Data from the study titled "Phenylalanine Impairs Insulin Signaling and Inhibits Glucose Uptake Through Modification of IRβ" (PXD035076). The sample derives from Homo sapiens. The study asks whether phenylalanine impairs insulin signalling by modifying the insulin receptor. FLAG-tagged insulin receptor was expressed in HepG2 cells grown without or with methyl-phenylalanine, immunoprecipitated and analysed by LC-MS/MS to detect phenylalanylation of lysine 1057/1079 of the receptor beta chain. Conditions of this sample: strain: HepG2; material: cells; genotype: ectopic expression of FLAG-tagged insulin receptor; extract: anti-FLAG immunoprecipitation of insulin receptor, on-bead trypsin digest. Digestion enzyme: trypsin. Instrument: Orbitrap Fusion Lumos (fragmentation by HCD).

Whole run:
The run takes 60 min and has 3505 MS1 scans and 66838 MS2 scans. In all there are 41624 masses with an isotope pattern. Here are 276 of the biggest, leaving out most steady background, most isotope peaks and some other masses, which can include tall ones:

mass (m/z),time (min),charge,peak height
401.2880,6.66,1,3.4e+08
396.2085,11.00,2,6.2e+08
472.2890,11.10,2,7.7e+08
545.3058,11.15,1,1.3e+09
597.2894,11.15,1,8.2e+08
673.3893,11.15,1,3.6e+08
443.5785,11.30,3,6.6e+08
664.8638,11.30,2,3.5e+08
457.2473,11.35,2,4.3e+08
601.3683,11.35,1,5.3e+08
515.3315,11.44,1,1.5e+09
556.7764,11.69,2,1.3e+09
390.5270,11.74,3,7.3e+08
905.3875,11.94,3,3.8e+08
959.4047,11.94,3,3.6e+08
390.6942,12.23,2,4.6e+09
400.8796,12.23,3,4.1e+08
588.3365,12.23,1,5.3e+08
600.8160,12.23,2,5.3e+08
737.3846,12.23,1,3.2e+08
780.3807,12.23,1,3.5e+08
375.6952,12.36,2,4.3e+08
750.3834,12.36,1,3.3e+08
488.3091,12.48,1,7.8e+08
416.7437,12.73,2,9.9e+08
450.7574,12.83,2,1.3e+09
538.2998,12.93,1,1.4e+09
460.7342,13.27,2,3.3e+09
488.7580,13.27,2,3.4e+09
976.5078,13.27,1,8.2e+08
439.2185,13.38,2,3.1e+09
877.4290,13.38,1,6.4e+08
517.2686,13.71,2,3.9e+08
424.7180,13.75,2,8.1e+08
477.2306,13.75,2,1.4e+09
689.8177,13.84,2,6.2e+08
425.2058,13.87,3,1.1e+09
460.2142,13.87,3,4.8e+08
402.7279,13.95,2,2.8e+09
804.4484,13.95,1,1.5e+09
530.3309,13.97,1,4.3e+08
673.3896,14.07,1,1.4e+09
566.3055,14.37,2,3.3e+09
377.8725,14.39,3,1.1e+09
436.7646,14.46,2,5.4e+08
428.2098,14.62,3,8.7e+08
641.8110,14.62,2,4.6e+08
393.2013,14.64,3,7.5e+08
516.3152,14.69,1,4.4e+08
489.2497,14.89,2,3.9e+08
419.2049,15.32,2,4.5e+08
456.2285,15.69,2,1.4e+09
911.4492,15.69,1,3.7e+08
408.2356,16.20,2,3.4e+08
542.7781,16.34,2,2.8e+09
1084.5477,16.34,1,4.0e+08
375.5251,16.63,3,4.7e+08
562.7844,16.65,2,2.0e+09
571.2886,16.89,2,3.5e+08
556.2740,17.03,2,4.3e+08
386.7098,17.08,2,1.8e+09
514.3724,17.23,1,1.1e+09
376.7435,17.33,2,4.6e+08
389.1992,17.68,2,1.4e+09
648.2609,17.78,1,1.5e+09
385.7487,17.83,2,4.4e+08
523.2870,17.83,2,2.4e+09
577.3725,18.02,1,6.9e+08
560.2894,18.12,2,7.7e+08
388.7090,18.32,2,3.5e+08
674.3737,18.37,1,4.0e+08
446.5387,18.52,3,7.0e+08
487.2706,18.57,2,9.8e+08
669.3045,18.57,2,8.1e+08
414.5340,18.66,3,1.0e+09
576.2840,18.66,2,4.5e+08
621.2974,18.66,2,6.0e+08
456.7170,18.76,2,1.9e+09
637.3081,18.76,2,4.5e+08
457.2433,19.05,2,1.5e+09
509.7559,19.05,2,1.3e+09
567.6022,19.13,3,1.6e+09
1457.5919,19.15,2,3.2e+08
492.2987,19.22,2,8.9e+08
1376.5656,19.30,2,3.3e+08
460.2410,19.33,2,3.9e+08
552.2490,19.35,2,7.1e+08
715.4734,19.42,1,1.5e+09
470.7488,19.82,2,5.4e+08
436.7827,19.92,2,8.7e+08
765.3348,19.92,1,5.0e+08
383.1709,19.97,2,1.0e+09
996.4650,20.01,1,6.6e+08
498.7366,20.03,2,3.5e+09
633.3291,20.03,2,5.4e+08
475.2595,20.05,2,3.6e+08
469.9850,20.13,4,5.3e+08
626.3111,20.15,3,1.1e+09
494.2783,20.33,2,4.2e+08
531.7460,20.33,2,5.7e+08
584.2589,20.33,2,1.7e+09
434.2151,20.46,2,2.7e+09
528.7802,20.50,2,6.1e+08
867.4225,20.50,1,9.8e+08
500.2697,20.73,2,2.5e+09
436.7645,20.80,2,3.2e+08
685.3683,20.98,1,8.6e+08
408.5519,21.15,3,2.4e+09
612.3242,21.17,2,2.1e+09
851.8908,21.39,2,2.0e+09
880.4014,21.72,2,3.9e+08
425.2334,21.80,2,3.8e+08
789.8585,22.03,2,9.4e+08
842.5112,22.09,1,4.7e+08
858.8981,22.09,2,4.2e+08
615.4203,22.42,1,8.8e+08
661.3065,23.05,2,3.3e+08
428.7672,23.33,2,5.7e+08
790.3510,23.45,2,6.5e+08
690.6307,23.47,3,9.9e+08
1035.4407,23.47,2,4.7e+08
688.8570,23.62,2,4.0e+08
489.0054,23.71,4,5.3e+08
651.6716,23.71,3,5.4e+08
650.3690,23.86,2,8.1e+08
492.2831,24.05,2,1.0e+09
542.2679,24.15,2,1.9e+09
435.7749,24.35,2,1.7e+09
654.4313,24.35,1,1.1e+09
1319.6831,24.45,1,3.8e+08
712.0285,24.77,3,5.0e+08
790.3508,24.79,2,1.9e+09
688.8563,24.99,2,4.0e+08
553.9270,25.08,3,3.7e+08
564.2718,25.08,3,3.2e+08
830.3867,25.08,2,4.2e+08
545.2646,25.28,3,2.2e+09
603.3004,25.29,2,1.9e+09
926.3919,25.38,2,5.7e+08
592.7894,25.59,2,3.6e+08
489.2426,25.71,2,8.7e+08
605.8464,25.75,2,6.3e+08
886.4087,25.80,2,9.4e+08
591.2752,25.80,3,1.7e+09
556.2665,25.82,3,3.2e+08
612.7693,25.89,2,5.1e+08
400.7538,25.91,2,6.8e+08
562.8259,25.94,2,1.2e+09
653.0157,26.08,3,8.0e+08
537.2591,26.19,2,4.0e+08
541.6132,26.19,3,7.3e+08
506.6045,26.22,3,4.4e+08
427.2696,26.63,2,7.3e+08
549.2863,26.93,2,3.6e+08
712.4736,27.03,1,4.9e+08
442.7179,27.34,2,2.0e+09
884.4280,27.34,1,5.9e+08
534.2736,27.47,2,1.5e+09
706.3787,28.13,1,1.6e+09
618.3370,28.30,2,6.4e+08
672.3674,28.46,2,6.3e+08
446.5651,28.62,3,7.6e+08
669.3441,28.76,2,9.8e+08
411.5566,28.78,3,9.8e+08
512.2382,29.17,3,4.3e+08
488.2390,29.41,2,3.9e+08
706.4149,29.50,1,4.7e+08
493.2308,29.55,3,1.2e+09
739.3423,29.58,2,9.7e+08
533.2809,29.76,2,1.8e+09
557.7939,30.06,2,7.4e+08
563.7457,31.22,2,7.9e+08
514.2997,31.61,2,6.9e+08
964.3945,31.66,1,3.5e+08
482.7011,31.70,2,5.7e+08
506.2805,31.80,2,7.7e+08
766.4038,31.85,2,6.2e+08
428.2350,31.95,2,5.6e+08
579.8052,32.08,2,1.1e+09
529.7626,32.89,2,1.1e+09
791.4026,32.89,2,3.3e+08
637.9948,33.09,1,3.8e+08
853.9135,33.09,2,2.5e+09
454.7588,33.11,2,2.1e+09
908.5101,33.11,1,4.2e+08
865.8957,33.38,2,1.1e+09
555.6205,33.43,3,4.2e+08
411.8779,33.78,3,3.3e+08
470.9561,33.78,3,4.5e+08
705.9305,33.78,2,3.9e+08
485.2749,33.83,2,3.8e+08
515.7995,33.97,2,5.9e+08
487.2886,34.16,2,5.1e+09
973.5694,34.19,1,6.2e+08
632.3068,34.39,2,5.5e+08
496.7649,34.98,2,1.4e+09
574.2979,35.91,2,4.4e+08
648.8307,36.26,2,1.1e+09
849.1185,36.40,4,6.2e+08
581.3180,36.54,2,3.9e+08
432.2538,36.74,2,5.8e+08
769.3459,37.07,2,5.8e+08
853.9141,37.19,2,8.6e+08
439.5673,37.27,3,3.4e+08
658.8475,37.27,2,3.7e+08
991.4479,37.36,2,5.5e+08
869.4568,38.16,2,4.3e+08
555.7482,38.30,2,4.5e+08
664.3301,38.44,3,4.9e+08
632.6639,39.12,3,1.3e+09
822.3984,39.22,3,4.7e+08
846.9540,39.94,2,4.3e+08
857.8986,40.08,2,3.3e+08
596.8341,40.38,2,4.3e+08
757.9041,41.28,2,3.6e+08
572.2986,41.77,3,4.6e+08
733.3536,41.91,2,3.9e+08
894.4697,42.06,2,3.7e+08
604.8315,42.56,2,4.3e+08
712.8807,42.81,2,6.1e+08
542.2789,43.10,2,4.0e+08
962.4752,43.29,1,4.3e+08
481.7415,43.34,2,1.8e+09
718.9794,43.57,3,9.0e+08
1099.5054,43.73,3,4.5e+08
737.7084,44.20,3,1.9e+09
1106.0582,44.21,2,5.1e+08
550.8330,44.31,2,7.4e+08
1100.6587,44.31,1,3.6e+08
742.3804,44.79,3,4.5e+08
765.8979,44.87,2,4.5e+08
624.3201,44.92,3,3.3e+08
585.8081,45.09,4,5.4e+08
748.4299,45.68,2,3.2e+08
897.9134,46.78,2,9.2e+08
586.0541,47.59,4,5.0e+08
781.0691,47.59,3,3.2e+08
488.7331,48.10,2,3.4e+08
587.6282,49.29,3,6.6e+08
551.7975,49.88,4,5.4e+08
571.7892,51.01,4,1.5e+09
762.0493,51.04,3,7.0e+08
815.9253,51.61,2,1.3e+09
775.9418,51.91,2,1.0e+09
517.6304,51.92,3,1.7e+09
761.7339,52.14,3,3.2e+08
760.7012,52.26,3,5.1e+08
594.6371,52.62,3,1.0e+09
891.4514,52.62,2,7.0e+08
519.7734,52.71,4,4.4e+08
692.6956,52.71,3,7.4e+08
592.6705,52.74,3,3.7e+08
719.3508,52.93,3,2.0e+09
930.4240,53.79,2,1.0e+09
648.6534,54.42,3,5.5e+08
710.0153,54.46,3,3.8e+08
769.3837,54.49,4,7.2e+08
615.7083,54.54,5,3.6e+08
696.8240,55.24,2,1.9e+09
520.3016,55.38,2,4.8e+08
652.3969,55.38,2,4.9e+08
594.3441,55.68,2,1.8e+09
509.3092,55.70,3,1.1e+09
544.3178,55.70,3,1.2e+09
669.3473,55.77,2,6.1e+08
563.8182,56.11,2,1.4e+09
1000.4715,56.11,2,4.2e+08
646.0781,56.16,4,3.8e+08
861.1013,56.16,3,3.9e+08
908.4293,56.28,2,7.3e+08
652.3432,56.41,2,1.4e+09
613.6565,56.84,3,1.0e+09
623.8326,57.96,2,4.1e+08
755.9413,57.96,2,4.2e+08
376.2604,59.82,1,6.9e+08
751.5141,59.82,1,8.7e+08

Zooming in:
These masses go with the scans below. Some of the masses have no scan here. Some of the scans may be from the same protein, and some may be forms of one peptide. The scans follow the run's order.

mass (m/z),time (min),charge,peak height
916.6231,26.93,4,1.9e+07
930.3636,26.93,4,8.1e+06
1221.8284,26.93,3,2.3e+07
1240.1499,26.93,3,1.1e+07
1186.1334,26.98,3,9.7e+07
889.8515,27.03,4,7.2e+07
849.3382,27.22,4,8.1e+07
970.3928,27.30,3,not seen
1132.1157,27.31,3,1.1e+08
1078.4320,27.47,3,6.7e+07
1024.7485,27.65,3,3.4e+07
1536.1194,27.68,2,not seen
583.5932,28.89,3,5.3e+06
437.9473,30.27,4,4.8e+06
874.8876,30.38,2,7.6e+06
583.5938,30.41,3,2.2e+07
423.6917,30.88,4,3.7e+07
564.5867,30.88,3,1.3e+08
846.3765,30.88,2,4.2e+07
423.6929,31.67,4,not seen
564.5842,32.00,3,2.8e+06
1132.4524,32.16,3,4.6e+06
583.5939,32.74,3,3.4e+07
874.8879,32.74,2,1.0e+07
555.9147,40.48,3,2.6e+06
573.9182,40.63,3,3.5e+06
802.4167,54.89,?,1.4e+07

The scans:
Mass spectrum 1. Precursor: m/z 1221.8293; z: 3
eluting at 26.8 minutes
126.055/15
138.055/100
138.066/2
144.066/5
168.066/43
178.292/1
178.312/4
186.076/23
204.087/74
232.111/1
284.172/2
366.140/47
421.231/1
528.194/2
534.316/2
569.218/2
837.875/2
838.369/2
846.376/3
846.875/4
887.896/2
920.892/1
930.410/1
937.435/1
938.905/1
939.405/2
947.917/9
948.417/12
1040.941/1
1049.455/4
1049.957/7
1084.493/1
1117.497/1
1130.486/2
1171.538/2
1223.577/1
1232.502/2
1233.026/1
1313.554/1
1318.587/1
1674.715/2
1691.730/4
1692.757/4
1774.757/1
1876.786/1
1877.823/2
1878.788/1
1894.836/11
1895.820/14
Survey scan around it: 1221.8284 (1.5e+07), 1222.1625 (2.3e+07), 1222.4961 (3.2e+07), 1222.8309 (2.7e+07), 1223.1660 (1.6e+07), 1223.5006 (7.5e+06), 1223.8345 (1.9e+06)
Fragment ions: HexNAc fragment (138.055) | HexNAc fragment (144.066) | HexNAc-2H2O (168.066) | HexNAc-H2O (186.076) | HexNAc (204.087) | a2 (232.111) | y2 (284.172) | HexHexNAc (366.140) | y3 (421.231) | Hex2HexNAc (528.194) | y4 (534.316) | Y0^2 (846.376) | Y0^2 isotope (846.875) | y7 (937.435) | Y1^2 (947.917) | Y1^2 isotope (948.417) | Y2^2 (1049.455) | Y2^2 isotope (1049.957) | y8 (1084.493) | Y3^2 (1130.486) | y9 (1171.538) | y10 (1318.587) | Y0 (1691.730) | Y1 (1894.836)
Shortlist:
1. C(cam)VNFSFC(cam)QDLHHK plus an N-glycan near 1972 Da; its composition is open, 0.90

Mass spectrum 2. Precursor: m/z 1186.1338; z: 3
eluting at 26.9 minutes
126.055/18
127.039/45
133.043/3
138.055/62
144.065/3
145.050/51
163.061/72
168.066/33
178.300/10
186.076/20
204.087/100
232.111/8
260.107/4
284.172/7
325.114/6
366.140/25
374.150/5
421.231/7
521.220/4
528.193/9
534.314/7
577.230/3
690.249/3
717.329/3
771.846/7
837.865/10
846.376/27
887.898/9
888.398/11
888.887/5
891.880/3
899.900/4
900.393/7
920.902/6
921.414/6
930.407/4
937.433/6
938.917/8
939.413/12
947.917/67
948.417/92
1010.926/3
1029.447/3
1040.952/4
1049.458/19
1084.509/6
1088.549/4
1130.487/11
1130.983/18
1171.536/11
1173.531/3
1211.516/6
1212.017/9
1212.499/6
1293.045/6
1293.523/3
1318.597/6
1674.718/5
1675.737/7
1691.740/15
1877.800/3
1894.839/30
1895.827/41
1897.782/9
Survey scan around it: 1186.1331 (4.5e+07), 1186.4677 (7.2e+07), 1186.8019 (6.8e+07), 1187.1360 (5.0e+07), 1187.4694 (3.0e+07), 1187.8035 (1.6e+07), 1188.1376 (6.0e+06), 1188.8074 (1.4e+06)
Fragment ions: a1 (133.043) | HexNAc fragment (138.055) | HexNAc fragment (144.065) | HexNAc-2H2O (168.066) | HexNAc-H2O (186.076) | HexNAc (204.087) | a2 (232.111) | b2 (260.107) | y2 (284.172) | HexHexNAc (366.140) | b3 (374.150) | y3 (421.231) | b4 (521.220) | Hex2HexNAc (528.193) | y4 (534.314) | Y0^2 (846.376) | y7 (937.433) | Y1^2 (947.917) | Y1^2 isotope (948.417) | Y2^2 (1049.458) | y8 (1084.509) | Y3^2 (1130.487) | Y3^2 isotope (1130.983) | y9 (1171.536) | Y4^2 (1211.516) | Y4^2 isotope (1212.017) | y10 (1318.597) | Y0 (1691.740) | Y1 (1894.839) | Y1 isotope (1895.827)
Shortlist:
1. C(cam)VN(HexNAc2Hex9)FSFC(cam)QDLHHK, 0.90

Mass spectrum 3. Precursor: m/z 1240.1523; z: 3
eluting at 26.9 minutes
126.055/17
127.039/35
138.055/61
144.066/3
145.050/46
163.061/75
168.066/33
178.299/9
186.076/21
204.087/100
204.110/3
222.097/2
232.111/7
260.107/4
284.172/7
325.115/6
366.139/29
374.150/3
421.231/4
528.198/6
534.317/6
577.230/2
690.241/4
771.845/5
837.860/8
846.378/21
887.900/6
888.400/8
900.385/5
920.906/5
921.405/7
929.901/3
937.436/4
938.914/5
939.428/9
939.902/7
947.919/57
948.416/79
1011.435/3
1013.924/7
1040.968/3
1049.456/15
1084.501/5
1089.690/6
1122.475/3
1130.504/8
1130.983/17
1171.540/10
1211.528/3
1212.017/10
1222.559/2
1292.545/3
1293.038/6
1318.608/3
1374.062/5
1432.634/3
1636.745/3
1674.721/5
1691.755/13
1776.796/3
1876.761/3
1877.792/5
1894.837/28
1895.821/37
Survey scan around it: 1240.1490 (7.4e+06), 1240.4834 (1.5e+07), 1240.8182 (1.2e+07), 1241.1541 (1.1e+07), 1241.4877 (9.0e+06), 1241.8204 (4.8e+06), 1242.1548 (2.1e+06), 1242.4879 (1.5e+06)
Fragment ions: HexNAc fragment (138.055) | HexNAc fragment (144.066) | HexNAc-2H2O (168.066) | HexNAc-H2O (186.076) | HexNAc (204.087) | a2 (232.111) | b2 (260.107) | y2 (284.172) | HexHexNAc (366.139) | b3 (374.150) | y3 (421.231) | Hex2HexNAc (528.198) | y4 (534.317) | Y0^2 (846.378) | y7 (937.436) | Y1^2 (947.919) | Y1^2 isotope (948.416) | Y2^2 (1049.456) | y8 (1084.501) | y9 (1171.540) | Y5^2 (1292.545) | Y5^2 isotope (1293.038) | y10 (1318.608) | y11 (1432.634) | Y0 (1691.755) | Y1 (1894.837)
Shortlist:
1. C(cam)VN(HexNAc2Hex10)FSFC(cam)QDLHHK, 0.90

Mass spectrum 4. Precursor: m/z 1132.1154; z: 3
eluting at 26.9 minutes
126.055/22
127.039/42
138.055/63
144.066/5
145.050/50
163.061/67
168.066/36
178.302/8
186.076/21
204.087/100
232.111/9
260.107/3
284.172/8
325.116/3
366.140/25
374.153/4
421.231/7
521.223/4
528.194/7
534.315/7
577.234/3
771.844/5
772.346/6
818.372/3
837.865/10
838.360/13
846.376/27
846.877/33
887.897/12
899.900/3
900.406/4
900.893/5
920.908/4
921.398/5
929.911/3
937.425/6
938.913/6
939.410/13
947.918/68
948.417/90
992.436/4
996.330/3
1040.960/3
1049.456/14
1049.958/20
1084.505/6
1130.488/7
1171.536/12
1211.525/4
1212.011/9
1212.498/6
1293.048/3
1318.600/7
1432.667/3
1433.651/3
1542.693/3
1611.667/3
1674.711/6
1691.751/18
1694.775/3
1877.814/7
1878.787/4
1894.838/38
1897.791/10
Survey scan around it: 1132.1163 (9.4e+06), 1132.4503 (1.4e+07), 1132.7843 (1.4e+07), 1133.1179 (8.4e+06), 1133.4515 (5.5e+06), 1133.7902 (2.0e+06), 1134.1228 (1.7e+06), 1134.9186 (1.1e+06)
Fragment ions: HexNAc fragment (138.055) | HexNAc fragment (144.066) | HexNAc-2H2O (168.066) | HexNAc-H2O (186.076) | HexNAc (204.087) | a2 (232.111) | b2 (260.107) | y2 (284.172) | HexHexNAc (366.140) | b3 (374.153) | y3 (421.231) | b4 (521.223) | Hex2HexNAc (528.194) | y4 (534.315) | Y0^2 (846.376) | Y0^2 isotope (846.877) | y7 (937.425) | Y1^2 (947.918) | Y1^2 isotope (948.417) | Y2^2 (1049.456) | Y2^2 isotope (1049.958) | y8 (1084.505) | Y3^2 (1130.488) | y9 (1171.536) | y10 (1318.600) | Y0 (1691.751) | Y1 (1894.838)
Shortlist:
1. C(cam)VN(HexNAc2Hex8)FSFC(cam)QDLHHK, 0.90

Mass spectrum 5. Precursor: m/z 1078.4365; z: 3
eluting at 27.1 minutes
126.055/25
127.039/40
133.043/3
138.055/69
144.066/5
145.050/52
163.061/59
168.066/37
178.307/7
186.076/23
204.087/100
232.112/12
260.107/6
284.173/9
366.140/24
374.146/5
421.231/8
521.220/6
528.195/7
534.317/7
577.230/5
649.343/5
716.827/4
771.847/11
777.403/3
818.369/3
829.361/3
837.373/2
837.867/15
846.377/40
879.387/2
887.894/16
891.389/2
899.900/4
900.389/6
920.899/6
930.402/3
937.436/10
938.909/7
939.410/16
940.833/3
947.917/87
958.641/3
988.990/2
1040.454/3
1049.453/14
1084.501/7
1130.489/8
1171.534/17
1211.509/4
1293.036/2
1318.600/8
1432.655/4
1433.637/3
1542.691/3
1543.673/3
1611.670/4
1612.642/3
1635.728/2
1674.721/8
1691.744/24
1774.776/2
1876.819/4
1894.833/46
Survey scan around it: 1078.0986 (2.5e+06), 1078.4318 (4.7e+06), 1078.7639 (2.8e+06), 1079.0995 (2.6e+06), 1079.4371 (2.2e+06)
Fragment ions: a1 (133.043) | HexNAc fragment (138.055) | HexNAc fragment (144.066) | HexNAc-2H2O (168.066) | HexNAc-H2O (186.076) | HexNAc (204.087) | a2 (232.112) | b2 (260.107) | y2 (284.173) | HexHexNAc (366.140) | b3 (374.146) | y3 (421.231) | b4 (521.220) | Hex2HexNAc (528.195) | y4 (534.317) | y5 (649.343) | y11^2 (716.827) | y6 (777.403) | Y0^2 (846.377) | y7 (937.436) | Y1^2 (947.917) | Y2^2 (1049.453) | y8 (1084.501) | Y3^2 (1130.489) | y9 (1171.534) | Y4^2 (1211.509) | y10 (1318.600) | y11 (1432.655) | Y0 (1691.744) | Y1 (1894.833)
Shortlist:
1. C(cam)VN(HexNAc2Hex7)FSFC(cam)QDLHHK selected as M+1, 0.90

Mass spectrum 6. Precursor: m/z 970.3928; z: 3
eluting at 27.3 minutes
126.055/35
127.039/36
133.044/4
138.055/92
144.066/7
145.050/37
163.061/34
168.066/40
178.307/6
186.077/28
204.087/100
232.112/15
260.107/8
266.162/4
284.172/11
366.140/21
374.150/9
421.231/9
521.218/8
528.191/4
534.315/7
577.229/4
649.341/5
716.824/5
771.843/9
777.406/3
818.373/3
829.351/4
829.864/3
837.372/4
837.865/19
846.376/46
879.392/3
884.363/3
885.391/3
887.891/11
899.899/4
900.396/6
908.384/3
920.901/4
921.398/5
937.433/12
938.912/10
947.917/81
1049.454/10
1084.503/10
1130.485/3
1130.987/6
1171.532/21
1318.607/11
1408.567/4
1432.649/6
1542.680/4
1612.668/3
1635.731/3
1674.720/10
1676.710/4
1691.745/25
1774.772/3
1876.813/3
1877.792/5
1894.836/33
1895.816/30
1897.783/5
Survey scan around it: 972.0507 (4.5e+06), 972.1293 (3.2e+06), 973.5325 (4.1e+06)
Fragment ions: a1 (133.044) | HexNAc fragment (138.055) | HexNAc fragment (144.066) | HexNAc-2H2O (168.066) | HexNAc-H2O (186.077) | HexNAc (204.087) | a2 (232.112) | b2 (260.107) | y2-H2O (266.162) | y2 (284.172) | HexHexNAc (366.140) | b3 (374.150) | y3 (421.231) | b4 (521.218) | Hex2HexNAc (528.191) | y4 (534.315) | y5 (649.341) | y11^2 (716.824) | y6 (777.406) | Y0^2 (846.376) | y7 (937.433) | Y1^2 (947.917) | Y2^2 (1049.454) | y8 (1084.503) | Y3^2 (1130.485) | Y3^2 isotope (1130.987) | y9 (1171.532) | y10 (1318.607) | b11 (1408.567) | y11 (1432.649) | Y0 (1691.745) | Y1 (1894.836)
Shortlist:
1. C(cam)VN(HexNAc2Hex5)FSFC(cam)QDLHHK selected as M+1, 0.90

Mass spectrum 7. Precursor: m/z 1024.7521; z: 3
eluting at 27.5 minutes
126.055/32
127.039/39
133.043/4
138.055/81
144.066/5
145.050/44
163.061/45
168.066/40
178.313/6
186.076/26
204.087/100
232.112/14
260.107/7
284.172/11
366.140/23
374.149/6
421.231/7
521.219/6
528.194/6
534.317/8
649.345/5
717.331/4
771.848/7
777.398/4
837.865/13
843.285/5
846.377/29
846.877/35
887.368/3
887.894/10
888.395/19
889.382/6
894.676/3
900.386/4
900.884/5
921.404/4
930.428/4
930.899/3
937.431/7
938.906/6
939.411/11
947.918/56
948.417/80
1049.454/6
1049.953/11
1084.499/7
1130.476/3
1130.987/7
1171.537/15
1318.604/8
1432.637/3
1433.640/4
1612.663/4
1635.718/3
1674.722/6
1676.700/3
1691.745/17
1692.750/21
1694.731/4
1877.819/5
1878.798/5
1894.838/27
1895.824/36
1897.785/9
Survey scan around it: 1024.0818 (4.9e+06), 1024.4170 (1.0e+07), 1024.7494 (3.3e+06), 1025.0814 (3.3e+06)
Fragment ions: a1 (133.043) | HexNAc fragment (138.055) | HexNAc fragment (144.066) | HexNAc-2H2O (168.066) | HexNAc-H2O (186.076) | HexNAc (204.087) | a2 (232.112) | b2 (260.107) | y2 (284.172) | HexHexNAc (366.140) | b3 (374.149) | y3 (421.231) | b4 (521.219) | Hex2HexNAc (528.194) | y4 (534.317) | y5 (649.345) | y6 (777.398) | Y0^2 (846.377) | Y0^2 isotope (846.877) | y7 (937.431) | Y1^2 (947.918) | Y1^2 isotope (948.417) | Y2^2 (1049.454) | Y2^2 isotope (1049.953) | y8 (1084.499) | Y3^2 (1130.476) | Y3^2 isotope (1130.987) | y9 (1171.537) | y10 (1318.604) | y11 (1432.637) | y11 isotope (1433.640) | Y0 (1691.745) | Y0 isotope (1692.750) | Y1 (1894.838)
Shortlist:
1. C(cam)VN(HexNAc2Hex6)FSFC(cam)QDLHHK selected as M+2, 0.90

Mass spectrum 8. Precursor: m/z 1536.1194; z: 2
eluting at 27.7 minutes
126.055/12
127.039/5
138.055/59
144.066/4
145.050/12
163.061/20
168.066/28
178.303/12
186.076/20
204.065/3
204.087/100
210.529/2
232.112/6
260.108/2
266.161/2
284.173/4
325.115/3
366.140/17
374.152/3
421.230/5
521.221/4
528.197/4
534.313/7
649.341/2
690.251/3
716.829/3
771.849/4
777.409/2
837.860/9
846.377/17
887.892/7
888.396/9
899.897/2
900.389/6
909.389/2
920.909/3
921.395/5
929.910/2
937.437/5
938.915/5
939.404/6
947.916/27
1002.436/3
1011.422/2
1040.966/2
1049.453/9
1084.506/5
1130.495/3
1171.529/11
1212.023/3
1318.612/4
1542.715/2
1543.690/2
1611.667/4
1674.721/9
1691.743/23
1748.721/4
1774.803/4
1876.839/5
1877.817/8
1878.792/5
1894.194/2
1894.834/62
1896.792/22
Fragment ions: HexNAc fragment (138.055) | HexNAc fragment (144.066) | HexNAc-2H2O (168.066) | HexNAc-H2O (186.076) | HexNAc (204.087) | a2 (232.112) | b2 (260.108) | y2-H2O (266.161) | y2 (284.173) | HexHexNAc (366.140) | b3 (374.152) | y3 (421.230) | b4 (521.221) | Hex2HexNAc (528.197) | y4 (534.313) | y5 (649.341) | y11^2 (716.829) | y6 (777.409) | Y0^2 (846.377) | y7 (937.437) | Y1^2 (947.916) | Y2^2 (1049.453) | y8 (1084.506) | Y3^2 (1130.495) | y9 (1171.529) | y10 (1318.612) | Y0 (1691.743) | Y1 (1894.834)
Shortlist:
1. C(cam)VN(HexNAc2Hex6)FSFC(cam)QDLHHK selected as M+1, 0.90

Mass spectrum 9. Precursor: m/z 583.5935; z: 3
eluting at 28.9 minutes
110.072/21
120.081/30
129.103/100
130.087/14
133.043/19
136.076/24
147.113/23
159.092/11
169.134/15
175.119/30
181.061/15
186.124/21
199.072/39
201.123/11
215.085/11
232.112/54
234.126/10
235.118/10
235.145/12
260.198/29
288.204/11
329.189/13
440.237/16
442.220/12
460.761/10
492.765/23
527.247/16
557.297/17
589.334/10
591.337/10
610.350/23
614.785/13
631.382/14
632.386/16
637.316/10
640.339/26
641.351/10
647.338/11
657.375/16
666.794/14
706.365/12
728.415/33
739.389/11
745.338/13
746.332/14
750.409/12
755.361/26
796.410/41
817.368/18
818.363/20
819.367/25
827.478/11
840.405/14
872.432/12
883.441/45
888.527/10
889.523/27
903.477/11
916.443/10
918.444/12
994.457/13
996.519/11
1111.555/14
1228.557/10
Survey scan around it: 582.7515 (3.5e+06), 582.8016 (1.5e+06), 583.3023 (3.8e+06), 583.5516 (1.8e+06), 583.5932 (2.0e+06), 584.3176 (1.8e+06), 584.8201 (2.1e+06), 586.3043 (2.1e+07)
Fragment ions: immonium H (110.072) | immonium F (120.081) | y1-H2O (129.103) | y1-NH3 (130.087) | a1 (133.043) | y1 (147.113) | a2 (232.112) | y4 (591.337) | y9^2 (614.785) | y5 (706.365) | y11^2 (745.338) | y7 (994.457) | y9 (1228.557)
Shortlist:
1. C(cam)VNFSFC(cam)QDLHH(cam)K, 0.35
2. C(cam)VNFSFC(cam)QDLH(cam)HK, 0.35
Too few site-determining ions to place the modification firmly.

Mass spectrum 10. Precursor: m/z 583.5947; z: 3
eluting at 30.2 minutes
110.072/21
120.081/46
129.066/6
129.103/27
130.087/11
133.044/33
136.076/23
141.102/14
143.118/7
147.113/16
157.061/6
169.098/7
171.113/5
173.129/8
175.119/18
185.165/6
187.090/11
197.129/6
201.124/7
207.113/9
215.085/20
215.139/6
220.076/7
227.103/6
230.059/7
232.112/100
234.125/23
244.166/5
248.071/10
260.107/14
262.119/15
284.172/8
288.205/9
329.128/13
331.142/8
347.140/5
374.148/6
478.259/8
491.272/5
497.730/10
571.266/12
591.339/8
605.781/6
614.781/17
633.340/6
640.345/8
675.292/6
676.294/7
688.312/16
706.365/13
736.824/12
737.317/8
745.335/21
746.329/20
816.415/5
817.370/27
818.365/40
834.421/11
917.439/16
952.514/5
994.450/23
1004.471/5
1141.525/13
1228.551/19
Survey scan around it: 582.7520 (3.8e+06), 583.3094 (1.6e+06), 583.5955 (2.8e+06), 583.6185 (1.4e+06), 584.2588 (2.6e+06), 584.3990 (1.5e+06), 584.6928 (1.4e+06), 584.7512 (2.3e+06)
Fragment ions: immonium H (110.072) | immonium F (120.081) | y1-H2O (129.103) | y1-NH3 (130.087) | a1 (133.044) | y1 (147.113) | a2 (232.112) | internal NF-CO (234.125) | b2 (260.107) | internal NF (262.119) | y2 (284.172) | b3 (374.148) | y3 (478.259) | y7^2 (497.730) | y8^2 (571.266) | y4 (591.339) | y9-H2O^2 (605.781) | y9^2 (614.781) | y10^2 (688.312) | y5 (706.365) | y11-NH3^2 (736.824) | b6-H2O (737.317) | y11^2 (745.335) | y6-H2O (816.415) | y6 (834.421) | y7 (994.450) | y8 (1141.525) | y9 (1228.551)
Shortlist:
1. C(cam)VNFSFC(cam)QDLH(cam)HK, 0.85

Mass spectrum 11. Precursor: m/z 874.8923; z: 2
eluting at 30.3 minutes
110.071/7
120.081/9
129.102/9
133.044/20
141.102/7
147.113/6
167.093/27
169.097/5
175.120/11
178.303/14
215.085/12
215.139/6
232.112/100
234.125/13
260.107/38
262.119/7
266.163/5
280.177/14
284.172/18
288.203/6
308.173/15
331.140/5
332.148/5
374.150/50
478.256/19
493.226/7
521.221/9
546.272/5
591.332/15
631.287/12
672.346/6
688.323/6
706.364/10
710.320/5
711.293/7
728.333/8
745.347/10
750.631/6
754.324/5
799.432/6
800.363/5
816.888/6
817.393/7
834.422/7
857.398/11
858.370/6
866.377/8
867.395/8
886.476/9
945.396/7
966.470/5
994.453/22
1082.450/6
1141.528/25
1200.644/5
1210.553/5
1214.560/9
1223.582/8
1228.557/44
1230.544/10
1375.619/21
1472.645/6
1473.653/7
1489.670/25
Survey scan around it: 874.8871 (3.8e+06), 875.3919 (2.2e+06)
Same neutral mass as scan 10, at another charge and at about the same time. Recurring here: that scan's y4, y5, y6, y7, y8, y9, y10^2 and y11^2.
Fragment ions: immonium H (110.071) | immonium F (120.081) | y1-H2O (129.102) | a1 (133.044) | y1 (147.113) | a2 (232.112) | internal NF-CO (234.125) | b2 (260.107) | internal NF (262.119) | y2-H2O (266.163) | internal LH(cam)-CO (280.177) | y2 (284.172) | internal LH(cam) (308.173) | internal H(cam)H (332.148) | b3 (374.150) | y3 (478.256) | a4 (493.226) | b4 (521.221) | y4 (591.332) | y10^2 (688.323) | y5 (706.364) | y11^2 (745.347) | y6-NH3 (817.393) | y6 (834.422) | precursor-NH3^2 (866.377) | y7 (994.453) | y8 (1141.528) | y9-H2O (1210.553) | y9 (1228.557) | y10 (1375.619) | y11-NH3 (1472.645) | y11-NH3 isotope (1473.653) | y11 (1489.670)
Shortlist:
1. C(cam)VNFSFC(cam)QDLH(cam)HK, 0.75

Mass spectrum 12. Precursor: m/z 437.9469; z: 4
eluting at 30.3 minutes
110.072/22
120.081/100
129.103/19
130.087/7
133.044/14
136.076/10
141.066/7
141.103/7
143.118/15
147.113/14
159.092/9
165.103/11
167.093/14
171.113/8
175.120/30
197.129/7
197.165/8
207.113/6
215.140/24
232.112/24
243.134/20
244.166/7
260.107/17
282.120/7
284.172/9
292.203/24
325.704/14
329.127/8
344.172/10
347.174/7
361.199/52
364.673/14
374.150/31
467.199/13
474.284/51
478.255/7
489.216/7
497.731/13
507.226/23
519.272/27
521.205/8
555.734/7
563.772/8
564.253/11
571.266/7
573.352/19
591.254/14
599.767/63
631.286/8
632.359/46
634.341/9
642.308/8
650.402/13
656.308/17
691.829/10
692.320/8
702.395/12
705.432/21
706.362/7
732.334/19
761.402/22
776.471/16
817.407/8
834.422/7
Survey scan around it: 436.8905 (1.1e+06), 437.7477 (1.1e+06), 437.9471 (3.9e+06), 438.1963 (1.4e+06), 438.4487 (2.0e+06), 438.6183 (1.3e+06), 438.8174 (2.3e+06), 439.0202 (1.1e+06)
Same neutral mass as scan 10, in a different charge state and at about the same time. Recurring here: scan 10's b3, y1, y2, y3, y5, y6, y7^2 and y8^2.
Fragment ions: immonium H (110.072) | immonium F (120.081) | y1-H2O (129.103) | y1-NH3 (130.087) | a1 (133.044) | y1 (147.113) | a2 (232.112) | b2 (260.107) | y2 (284.172) | b3 (374.150) | y3 (478.255) | y7-NH3^2 (489.216) | y7^2 (497.731) | y8^2 (571.266) | y5 (706.362) | y6 (834.422)
Shortlist:
1. C(cam)VNFSFC(cam)QDLH(cam)HK, 0.65
2. C(cam)VNFSFC(cam)QD(cam)LHHK, 0.05
Too few site-determining ions to place the modification firmly.

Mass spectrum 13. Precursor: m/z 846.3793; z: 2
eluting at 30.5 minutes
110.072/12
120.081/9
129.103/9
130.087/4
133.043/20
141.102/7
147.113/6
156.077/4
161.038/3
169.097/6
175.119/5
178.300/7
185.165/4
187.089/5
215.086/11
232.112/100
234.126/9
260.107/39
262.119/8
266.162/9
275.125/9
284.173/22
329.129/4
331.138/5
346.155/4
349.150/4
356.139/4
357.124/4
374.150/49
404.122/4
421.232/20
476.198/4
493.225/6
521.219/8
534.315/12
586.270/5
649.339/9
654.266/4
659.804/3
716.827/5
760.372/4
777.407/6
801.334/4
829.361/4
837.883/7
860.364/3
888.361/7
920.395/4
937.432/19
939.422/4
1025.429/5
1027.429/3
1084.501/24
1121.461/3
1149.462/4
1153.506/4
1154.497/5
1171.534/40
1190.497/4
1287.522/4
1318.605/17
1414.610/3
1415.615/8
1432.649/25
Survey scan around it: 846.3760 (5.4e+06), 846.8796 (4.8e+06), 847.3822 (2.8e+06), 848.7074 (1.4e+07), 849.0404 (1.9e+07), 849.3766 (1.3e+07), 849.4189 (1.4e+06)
Relative to scan 10, this peptide measures about 57.02 Da lighter. Recurring here: that scan's b2, b3, y1 and y2. Moved by the same mass: scan 10's y3 to 421.232, y4 to 534.315, y5 to 649.339, y6 to 777.407, y7 to 937.432.
Fragment ions: immonium H (110.072) | immonium F (120.081) | y1-H2O (129.103) | y1-NH3 (130.087) | a1 (133.043) | y1 (147.113) | a2 (232.112) | internal NF-CO (234.126) | b2 (260.107) | internal NF (262.119) | y2-H2O (266.162) | internal HH (275.125) | y2 (284.173) | internal NFS-H2O (331.138) | a3 (346.155) | internal NFS (349.150) | b3-H2O (356.139) | b3-NH3 (357.124) | b3 (374.150) | internal C(cam)QD (404.122) | y3 (421.232) | a4 (493.225) | b4 (521.219) | y4 (534.315) | y9^2 (586.270) | y5 (649.339) | y10^2 (659.804) | y11^2 (716.827) | y6-NH3 (760.372) | y6 (777.407) | y7 (937.432) | y8 (1084.501) | y9-NH3 (1154.497) | y9 (1171.534) | y10 (1318.605) | y11-NH3 (1415.615) | y11 (1432.649)
Shortlist:
1. C(cam)VNFSFC(cam)QDLHHK, 0.99

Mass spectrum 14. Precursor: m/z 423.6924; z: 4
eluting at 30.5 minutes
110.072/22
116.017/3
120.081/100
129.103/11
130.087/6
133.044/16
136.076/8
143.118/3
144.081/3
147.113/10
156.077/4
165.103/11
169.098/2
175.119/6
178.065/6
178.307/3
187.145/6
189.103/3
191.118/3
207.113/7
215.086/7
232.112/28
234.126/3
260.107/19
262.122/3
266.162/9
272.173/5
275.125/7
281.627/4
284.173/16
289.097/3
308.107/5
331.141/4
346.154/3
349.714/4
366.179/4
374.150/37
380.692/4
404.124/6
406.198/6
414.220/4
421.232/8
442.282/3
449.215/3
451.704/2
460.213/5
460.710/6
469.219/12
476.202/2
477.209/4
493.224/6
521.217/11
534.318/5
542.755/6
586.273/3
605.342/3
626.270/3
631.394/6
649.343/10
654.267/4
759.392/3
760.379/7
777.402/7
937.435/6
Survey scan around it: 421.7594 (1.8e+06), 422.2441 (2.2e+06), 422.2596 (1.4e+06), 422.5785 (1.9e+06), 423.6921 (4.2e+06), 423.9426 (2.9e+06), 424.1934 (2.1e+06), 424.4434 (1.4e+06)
Same neutral mass as scan 13, in a different charge state and at about the same time. Recurring here: scan 13's y1, y2, y3, y4, y5, y6, y7 and y9^2.
Fragment ions: immonium H (110.072) | immonium F (120.081) | y1-H2O (129.103) | y1-NH3 (130.087) | a1 (133.044) | y1 (147.113) | a2 (232.112) | b2 (260.107) | y2-H2O (266.162) | internal HH (275.125) | y2 (284.173) | internal C(cam)Q (289.097) | internal FC(cam) (308.107) | a3 (346.154) | internal DLH (366.179) | b3 (374.150) | y6-NH3^2 (380.692) | internal C(cam)QD (404.124) | y3 (421.232) | y7-H2O^2 (460.213) | y7-NH3^2 (460.710) | y7^2 (469.219) | a4 (493.224) | b4 (521.217) | y4 (534.318) | y8^2 (542.755) | y9^2 (586.273) | y5 (649.343) | y6-H2O (759.392) | y6-NH3 (760.379) | y6 (777.402) | y7 (937.435)
Shortlist:
1. C(cam)VNFSFC(cam)QDLHHK, 0.99

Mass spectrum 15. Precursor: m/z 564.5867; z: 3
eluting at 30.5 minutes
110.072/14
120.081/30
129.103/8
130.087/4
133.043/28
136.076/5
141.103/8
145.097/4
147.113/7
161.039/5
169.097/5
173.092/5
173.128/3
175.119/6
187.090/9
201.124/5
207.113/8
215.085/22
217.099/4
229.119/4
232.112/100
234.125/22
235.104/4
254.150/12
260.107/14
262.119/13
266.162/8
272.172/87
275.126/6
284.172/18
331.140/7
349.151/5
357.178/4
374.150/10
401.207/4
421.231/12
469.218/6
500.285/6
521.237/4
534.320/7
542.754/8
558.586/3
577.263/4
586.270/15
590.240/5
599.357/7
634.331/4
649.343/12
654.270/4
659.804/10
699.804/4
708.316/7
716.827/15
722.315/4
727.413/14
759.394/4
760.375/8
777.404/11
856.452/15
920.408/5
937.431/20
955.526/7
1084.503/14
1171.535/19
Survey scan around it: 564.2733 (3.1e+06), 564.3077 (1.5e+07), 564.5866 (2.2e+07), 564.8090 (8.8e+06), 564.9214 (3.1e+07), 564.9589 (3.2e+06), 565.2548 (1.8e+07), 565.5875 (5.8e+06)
The same neutral mass as scan 14, at another charge and at about the same time. The peaks in common include scan 14's y3, y4, y5, y6, y7, y7^2, y8^2 and y9^2.
Fragment ions: immonium H (110.072) | immonium F (120.081) | y1-H2O (129.103) | y1-NH3 (130.087) | a1 (133.043) | y1 (147.113) | internal DL-CO (201.124) | internal DL (229.119) | a2 (232.112) | internal NF-CO (234.125) | b2 (260.107) | internal NF (262.119) | y2-H2O (266.162) | internal HH (275.126) | y2 (284.172) | internal NFS-H2O (331.140) | internal NFS (349.151) | internal QDL (357.178) | b3 (374.150) | y3 (421.231) | y7^2 (469.218) | y4 (534.320) | y8^2 (542.754) | precursor-H2O^3 (558.586) | y9-H2O^2 (577.263) | y9^2 (586.270) | b5-H2O (590.240) | y5 (649.343) | y10^2 (659.804) | y11-NH3^2 (708.316) | y11^2 (716.827) | y6-H2O (759.394) | y6-NH3 (760.375) | y6 (777.404) | y7-NH3 (920.408) | y7 (937.431) | y8 (1084.503) | y9 (1171.535)
Shortlist:
1. C(cam)VNFSFC(cam)QDLHHK, 0.99
Likely interfering peptide: ATVEQVLDPR [z=2] - b2 (173.092) | y1 (175.119) | y2 (272.172) | b4 (401.207) | y4 (500.285) | y5 (599.357) | y6 (727.413) | y7 (856.452) | y8 (955.526)

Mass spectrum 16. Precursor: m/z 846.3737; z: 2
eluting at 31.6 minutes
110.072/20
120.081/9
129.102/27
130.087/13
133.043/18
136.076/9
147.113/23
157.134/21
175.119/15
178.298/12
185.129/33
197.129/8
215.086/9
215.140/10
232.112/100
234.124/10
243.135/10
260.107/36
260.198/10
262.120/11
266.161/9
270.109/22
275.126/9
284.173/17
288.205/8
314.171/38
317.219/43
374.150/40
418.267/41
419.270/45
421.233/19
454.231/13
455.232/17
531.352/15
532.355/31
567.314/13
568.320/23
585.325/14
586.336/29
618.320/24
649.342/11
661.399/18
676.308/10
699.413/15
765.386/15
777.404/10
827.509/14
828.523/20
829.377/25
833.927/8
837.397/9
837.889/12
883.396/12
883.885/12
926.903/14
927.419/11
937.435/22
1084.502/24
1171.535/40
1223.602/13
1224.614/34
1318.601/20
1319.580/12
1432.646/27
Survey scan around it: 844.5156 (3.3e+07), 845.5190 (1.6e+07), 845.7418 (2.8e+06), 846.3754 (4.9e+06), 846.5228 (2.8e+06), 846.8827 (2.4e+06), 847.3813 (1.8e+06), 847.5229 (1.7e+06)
Same neutral mass as scan 15, at another charge. The peaks in common include that scan's y1, y2, y3, y5, y6, y7, y8 and y9.
Fragment ions: immonium H (110.072) | immonium F (120.081) | y1-H2O (129.102) | y1-NH3 (130.087) | a1 (133.043) | y1 (147.113) | a2 (232.112) | b2 (260.107) | y2-H2O (266.161) | y2 (284.173) | b3 (374.150) | y3 (421.233) | y5 (649.342) | y6 (777.404) | y7 (937.435) | y8 (1084.502) | y9 (1171.535) | y10 (1318.601) | y11 (1432.646)
Shortlist:
1. C(cam)VNFSFC(cam)QDLHHK, 0.99

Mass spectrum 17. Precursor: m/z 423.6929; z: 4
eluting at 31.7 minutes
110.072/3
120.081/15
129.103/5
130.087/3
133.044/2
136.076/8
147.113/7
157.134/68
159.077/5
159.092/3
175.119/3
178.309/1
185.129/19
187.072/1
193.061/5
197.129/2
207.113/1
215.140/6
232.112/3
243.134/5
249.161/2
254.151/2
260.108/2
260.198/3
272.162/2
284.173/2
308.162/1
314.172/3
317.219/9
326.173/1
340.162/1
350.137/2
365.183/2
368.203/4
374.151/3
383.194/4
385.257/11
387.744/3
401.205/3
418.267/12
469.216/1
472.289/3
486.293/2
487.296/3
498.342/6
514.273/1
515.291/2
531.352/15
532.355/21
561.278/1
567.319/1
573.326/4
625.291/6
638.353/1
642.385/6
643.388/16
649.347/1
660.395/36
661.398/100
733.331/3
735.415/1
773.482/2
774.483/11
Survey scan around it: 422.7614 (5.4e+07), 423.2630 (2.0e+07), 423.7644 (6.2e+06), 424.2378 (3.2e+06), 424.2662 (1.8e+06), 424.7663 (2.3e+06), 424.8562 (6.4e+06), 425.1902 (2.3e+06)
The same neutral mass as scan 13, in a different charge state. The peaks in common include scan 13's b2, b3, y1, y2 and y5.
Fragment ions: immonium H (110.072) | immonium F (120.081) | y1-H2O (129.103) | y1-NH3 (130.087) | a1 (133.044) | y1 (147.113) | a2 (232.112) | b2 (260.108) | y2 (284.173) | b3 (374.151) | y7^2 (469.216) | y5 (649.347)
Shortlist:
1. C(cam)VNFSFC(cam)QDLHHK, 0.90

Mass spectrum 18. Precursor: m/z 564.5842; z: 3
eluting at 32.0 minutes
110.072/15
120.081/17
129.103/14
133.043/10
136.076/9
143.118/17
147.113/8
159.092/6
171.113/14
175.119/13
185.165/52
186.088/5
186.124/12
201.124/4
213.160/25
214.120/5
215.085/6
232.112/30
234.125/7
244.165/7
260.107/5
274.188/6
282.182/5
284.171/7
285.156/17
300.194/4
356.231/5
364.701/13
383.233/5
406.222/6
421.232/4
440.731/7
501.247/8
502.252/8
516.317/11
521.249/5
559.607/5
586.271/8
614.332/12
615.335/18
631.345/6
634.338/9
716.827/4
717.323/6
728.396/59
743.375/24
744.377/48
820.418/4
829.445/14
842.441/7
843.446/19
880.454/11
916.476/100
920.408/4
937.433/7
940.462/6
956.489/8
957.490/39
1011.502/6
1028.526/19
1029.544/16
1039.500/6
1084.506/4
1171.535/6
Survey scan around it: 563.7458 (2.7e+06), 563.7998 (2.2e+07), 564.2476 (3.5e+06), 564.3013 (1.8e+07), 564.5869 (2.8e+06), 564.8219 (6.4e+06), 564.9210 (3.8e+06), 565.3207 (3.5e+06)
Same neutral mass as scan 16, at another charge and at about the same time. Recurring here: scan 16's b2, y1, y2, y3, y7, y8 and y9.
Fragment ions: immonium H (110.072) | immonium F (120.081) | y1-H2O (129.103) | a1 (133.043) | y1 (147.113) | a2 (232.112) | b2 (260.107) | y2 (284.171) | y3 (421.232) | y9^2 (586.271) | y11^2 (716.827) | y11^2 isotope (717.323) | y7-NH3 (920.408) | y7 (937.433) | y8 (1084.506) | y9 (1171.535)
Shortlist:
1. C(cam)VNFSFC(cam)QDLHHK, 0.90
Likely interfering peptide: VANVELYYR [z=2] - b2 (171.113) | y1 (175.119) | b3 (285.156) | y3 (501.247) | y4 (614.332) | y5 (743.375) | y6 (842.441) | y7 (956.489)

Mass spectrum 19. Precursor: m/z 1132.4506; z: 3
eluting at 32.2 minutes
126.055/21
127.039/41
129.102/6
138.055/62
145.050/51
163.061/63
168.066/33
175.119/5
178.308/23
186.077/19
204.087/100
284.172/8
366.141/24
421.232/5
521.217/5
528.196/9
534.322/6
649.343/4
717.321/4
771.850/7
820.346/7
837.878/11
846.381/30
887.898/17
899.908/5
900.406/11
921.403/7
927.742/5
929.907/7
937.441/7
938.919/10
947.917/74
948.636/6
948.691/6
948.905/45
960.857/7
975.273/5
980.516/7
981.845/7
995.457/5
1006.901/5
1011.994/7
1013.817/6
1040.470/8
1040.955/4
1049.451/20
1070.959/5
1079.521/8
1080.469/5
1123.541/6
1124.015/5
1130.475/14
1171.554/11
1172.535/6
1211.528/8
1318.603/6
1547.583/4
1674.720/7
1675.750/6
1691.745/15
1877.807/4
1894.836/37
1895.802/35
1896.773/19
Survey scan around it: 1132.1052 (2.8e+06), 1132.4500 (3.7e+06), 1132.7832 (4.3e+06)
Fragment ions: y1-H2O (129.102) | HexNAc fragment (138.055) | HexNAc-2H2O (168.066) | HexNAc-H2O (186.077) | HexNAc (204.087) | y2 (284.172) | HexHexNAc (366.141) | y3 (421.232) | b4 (521.217) | Hex2HexNAc (528.196) | y4 (534.322) | y5 (649.343) | Y0^2 (846.381) | y7 (937.441) | Y1^2 (947.917) | Y2^2 (1049.451) | Y3^2 (1130.475) | y9 (1171.554) | Y4^2 (1211.528) | y10 (1318.603) | Y0 (1691.745) | Y1 (1894.836)
Shortlist:
1. C(cam)VN(HexNAc2Hex8)FSFC(cam)QDLHHK selected as M+1, 0.90

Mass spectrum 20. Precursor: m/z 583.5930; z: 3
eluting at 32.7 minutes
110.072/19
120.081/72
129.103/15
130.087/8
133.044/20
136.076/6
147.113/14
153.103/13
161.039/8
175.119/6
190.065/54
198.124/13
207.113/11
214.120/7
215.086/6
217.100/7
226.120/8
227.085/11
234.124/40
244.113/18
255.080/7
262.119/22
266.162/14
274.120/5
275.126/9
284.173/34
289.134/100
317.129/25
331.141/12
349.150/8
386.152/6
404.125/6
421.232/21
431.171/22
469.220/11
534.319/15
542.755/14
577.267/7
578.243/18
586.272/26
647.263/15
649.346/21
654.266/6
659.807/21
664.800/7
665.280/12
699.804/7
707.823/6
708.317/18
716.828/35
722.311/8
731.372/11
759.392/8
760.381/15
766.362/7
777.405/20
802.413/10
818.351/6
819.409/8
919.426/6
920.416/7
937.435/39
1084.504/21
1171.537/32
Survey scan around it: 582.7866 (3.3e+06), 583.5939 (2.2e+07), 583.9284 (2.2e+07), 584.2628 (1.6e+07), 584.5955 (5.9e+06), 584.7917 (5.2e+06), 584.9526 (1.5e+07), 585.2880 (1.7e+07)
Relative to scan 13, this peptide measures about 57.01 Da heavier. Shared peaks include that scan's y5, y6, y7, y8, y9, y9^2, y10^2 and y11^2. Shifted by that mass: that scan's b2 to 317.129, b3 to 431.171, b4 to 578.243.
Fragment ions: immonium H (110.072) | immonium F (120.081) | y1-H2O (129.103) | y1-NH3 (130.087) | immonium C(cam) (133.044) | y1 (147.113) | a1 (190.065) | internal VN (214.120) | internal NF-CO (234.124) | internal NF (262.119) | y2-H2O (266.162) | internal HH (275.126) | y2 (284.173) | a2 (289.134) | b2 (317.129) | internal NFS-H2O (331.141) | internal NFS (349.150) | internal C(cam)QD (404.125) | y3 (421.232) | b3 (431.171) | y7^2 (469.220) | y4 (534.319) | y8^2 (542.755) | y9-H2O^2 (577.267) | b4 (578.243) | y9^2 (586.272) | b5-H2O (647.263) | y5 (649.346) | y10^2 (659.807) | b5 (665.280) | y11-H2O^2 (707.823) | y11-NH3^2 (708.317) | y11^2 (716.828) | y6-H2O (759.392) | y6-NH3 (760.381) | y12^2 (766.362) | y6 (777.405) | y7-H2O (919.426) | y7-NH3 (920.416) | y7 (937.435) | y8 (1084.504) | y9 (1171.537)
Shortlist:
1. (cam)-C(cam)VNFSFC(cam)QDLHHK, 0.75

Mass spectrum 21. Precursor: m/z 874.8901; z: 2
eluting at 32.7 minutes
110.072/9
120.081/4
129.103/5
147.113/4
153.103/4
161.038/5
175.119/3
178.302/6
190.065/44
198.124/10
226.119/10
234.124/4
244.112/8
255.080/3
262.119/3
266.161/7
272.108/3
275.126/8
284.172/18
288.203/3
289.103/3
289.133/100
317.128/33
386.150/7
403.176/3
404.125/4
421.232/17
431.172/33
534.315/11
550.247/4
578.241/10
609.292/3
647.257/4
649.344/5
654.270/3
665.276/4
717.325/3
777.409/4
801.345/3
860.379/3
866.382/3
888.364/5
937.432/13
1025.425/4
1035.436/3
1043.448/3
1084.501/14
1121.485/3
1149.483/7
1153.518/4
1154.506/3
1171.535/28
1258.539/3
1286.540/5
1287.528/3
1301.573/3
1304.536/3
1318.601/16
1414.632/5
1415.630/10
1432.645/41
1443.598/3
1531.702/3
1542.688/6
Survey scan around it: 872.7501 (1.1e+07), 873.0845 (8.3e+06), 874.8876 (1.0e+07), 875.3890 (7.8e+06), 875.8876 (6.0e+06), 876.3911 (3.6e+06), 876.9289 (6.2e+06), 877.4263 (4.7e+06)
Relative to scan 13, this peptide measures about 57.02 Da heavier. The peaks in common include that scan's y4, y5, y6, y7, y8, y9, y10 and y11. Shifted by that mass: that scan's b2 to 317.128, b3 to 431.172, b4 to 578.241.
Fragment ions: immonium H (110.072) | immonium F (120.081) | y1-H2O (129.103) | y1 (147.113) | a1 (190.065) | internal NF-CO (234.124) | internal NF (262.119) | y2-H2O (266.161) | internal HH (275.126) | y2 (284.172) | a2 (289.133) | b2 (317.128) | a3 (403.176) | internal C(cam)QD (404.125) | y3 (421.232) | b3 (431.172) | y4 (534.315) | a4 (550.247) | b4 (578.241) | b5-H2O (647.257) | y5 (649.344) | b5 (665.276) | y6 (777.409) | precursor-NH3^2 (866.382) | y7 (937.432) | y8 (1084.501) | y9-H2O (1153.518) | y9-NH3 (1154.506) | y9 (1171.535) | y10-NH3 (1301.573) | y10 (1318.601) | y11-H2O (1414.632) | y11-NH3 (1415.630) | y11 (1432.645) | y12 (1531.702)
Shortlist:
1. (cam)-C(cam)VNFSFC(cam)QDLHHK, 0.70

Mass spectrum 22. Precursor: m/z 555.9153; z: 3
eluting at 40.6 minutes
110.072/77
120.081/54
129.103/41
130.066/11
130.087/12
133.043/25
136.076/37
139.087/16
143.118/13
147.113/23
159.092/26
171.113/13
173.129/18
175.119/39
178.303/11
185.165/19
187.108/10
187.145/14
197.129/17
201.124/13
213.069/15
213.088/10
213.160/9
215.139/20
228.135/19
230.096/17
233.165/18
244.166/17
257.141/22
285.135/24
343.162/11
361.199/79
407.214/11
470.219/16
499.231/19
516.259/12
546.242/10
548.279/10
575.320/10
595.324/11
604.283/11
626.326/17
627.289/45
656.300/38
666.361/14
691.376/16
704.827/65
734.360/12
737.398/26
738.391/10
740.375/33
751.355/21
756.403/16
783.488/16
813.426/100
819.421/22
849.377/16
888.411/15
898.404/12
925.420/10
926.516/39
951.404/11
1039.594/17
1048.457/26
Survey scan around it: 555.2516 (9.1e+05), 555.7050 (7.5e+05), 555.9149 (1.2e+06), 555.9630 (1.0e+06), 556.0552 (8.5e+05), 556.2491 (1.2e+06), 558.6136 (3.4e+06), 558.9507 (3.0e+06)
Fragment ions: immonium H (110.072) | immonium F (120.081) | a1 (133.043) | immonium Y (136.076) | immonium W (159.092) | y1 (175.119) | a2 (230.096) | y2 (361.199) | y10^3 (470.219) | y4 (604.283) | y9^2 (656.300) | y10^2 (704.827) | y5 (751.355) | y6 (888.411)
Shortlist:
1. C(cam)PPPYYHFQDWR, 0.99

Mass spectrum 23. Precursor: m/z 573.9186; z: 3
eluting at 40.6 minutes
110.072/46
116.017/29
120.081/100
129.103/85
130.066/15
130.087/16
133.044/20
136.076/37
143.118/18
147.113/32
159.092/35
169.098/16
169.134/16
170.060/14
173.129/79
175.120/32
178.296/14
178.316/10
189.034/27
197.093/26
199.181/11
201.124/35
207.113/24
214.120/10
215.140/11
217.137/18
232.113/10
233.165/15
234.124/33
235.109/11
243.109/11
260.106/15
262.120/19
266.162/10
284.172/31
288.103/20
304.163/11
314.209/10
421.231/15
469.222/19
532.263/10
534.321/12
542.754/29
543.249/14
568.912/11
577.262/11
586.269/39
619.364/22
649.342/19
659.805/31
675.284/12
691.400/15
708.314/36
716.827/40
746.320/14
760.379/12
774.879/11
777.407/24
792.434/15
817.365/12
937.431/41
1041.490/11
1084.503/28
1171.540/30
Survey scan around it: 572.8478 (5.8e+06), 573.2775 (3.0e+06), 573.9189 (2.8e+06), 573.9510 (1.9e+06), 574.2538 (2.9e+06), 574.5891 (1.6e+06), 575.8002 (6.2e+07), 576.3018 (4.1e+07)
Relative to scan 13, the neutral mass is about 27.99 Da heavier. The peaks in common include that scan's y5, y6, y7, y8, y9, y9^2, y10^2 and y11^2. Shifted by that mass: scan 13's b2 to 288.103.
Fragment ions: immonium H (110.072) | immonium F (120.081) | y1-H2O (129.103) | y1-NH3 (130.087) | immonium C(cam) (133.044) | y1 (147.113) | b1 (189.034) | internal FS-CO (207.113) | internal VN (214.120) | internal NF-CO (234.124) | internal FS (235.109) | a2 (260.106) | internal NF (262.120) | y2-H2O (266.162) | y2 (284.172) | b2 (288.103) | y3 (421.231) | y7^2 (469.222) | y4 (534.321) | y8^2 (542.754) | y9-H2O^2 (577.262) | y9^2 (586.269) | y5 (649.342) | y10^2 (659.805) | y11-NH3^2 (708.314) | y11^2 (716.827) | y6-NH3 (760.379) | y6 (777.407) | y7 (937.431) | y8 (1084.503) | y9 (1171.540)
Shortlist:
1. (fo)-C(cam)VNFSFC(cam)QDLHHK, 0.90

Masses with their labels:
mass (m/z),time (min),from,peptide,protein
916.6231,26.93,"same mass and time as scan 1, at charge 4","C(cam)VNFSFC(cam)QDLHHK with an N-glycan of about 1972 Da, composition not settled",INSR
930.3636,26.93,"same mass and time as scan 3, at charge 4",C(cam)VN(HexNAc2Hex10)FSFC(cam)QDLHHK,INSR
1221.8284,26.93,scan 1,C(cam)VNFSFC(cam)QDLHHK carrying about 1972 Da of N-glycan of unsettled composition,INSR
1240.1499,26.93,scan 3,C(cam)VN(HexNAc2Hex10)FSFC(cam)QDLHHK,INSR
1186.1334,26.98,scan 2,C(cam)VN(HexNAc2Hex9)FSFC(cam)QDLHHK,INSR
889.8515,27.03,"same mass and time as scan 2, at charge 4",C(cam)VN(HexNAc2Hex9)FSFC(cam)QDLHHK,INSR
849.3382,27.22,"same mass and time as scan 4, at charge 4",C(cam)VN(HexNAc2Hex8)FSFC(cam)QDLHHK,INSR
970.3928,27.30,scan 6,C(cam)VN(HexNAc2Hex5)FSFC(cam)QDLHHK selected as M+1,INSR
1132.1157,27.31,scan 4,C(cam)VN(HexNAc2Hex8)FSFC(cam)QDLHHK,INSR
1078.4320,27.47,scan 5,C(cam)VN(HexNAc2Hex7)FSFC(cam)QDLHHK selected as M+1,INSR
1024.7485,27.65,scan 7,C(cam)VN(HexNAc2Hex6)FSFC(cam)QDLHHK selected as M+2,INSR
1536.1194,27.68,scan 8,C(cam)VN(HexNAc2Hex6)FSFC(cam)QDLHHK selected as M+1,INSR
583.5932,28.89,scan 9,C(cam)VNFSFC(cam)QDLHH(cam)K (only a guess),"INSR, if the peptide is right"
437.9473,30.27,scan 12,C(cam)VNFSFC(cam)QDLH(cam)HK (uncertain),"INSR, if the peptide is right"
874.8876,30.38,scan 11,C(cam)VNFSFC(cam)QDLH(cam)HK (uncertain),"INSR, if the peptide is right"
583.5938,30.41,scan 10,C(cam)VNFSFC(cam)QDLH(cam)HK,INSR
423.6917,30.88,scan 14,C(cam)VNFSFC(cam)QDLHHK,INSR
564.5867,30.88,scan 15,C(cam)VNFSFC(cam)QDLHHK,INSR
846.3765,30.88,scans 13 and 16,C(cam)VNFSFC(cam)QDLHHK,INSR
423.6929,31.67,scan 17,C(cam)VNFSFC(cam)QDLHHK,INSR
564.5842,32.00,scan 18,C(cam)VNFSFC(cam)QDLHHK,INSR
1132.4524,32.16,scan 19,C(cam)VN(HexNAc2Hex8)FSFC(cam)QDLHHK selected as M+1,INSR
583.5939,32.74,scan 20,(cam)-C(cam)VNFSFC(cam)QDLHHK (uncertain),"INSR, if the peptide is right"
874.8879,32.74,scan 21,(cam)-C(cam)VNFSFC(cam)QDLHHK (uncertain),"INSR, if the peptide is right"
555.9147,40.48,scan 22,C(cam)PPPYYHFQDWR,INSR
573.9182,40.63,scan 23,(fo)-C(cam)VNFSFC(cam)QDLHHK,INSR
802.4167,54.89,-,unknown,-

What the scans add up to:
- Scans 1, 2, 3, 4, 5, 6, 7, 8, 10, 13, 14, 15, 16, 17, 18, 19, 22 and 23: 2 peptides of Insulin receptor (INSR, P06213). These scans cover residues 268-292 of its 1382 residues. Scans 9, 11, 12, 20 and 21 may belong here too.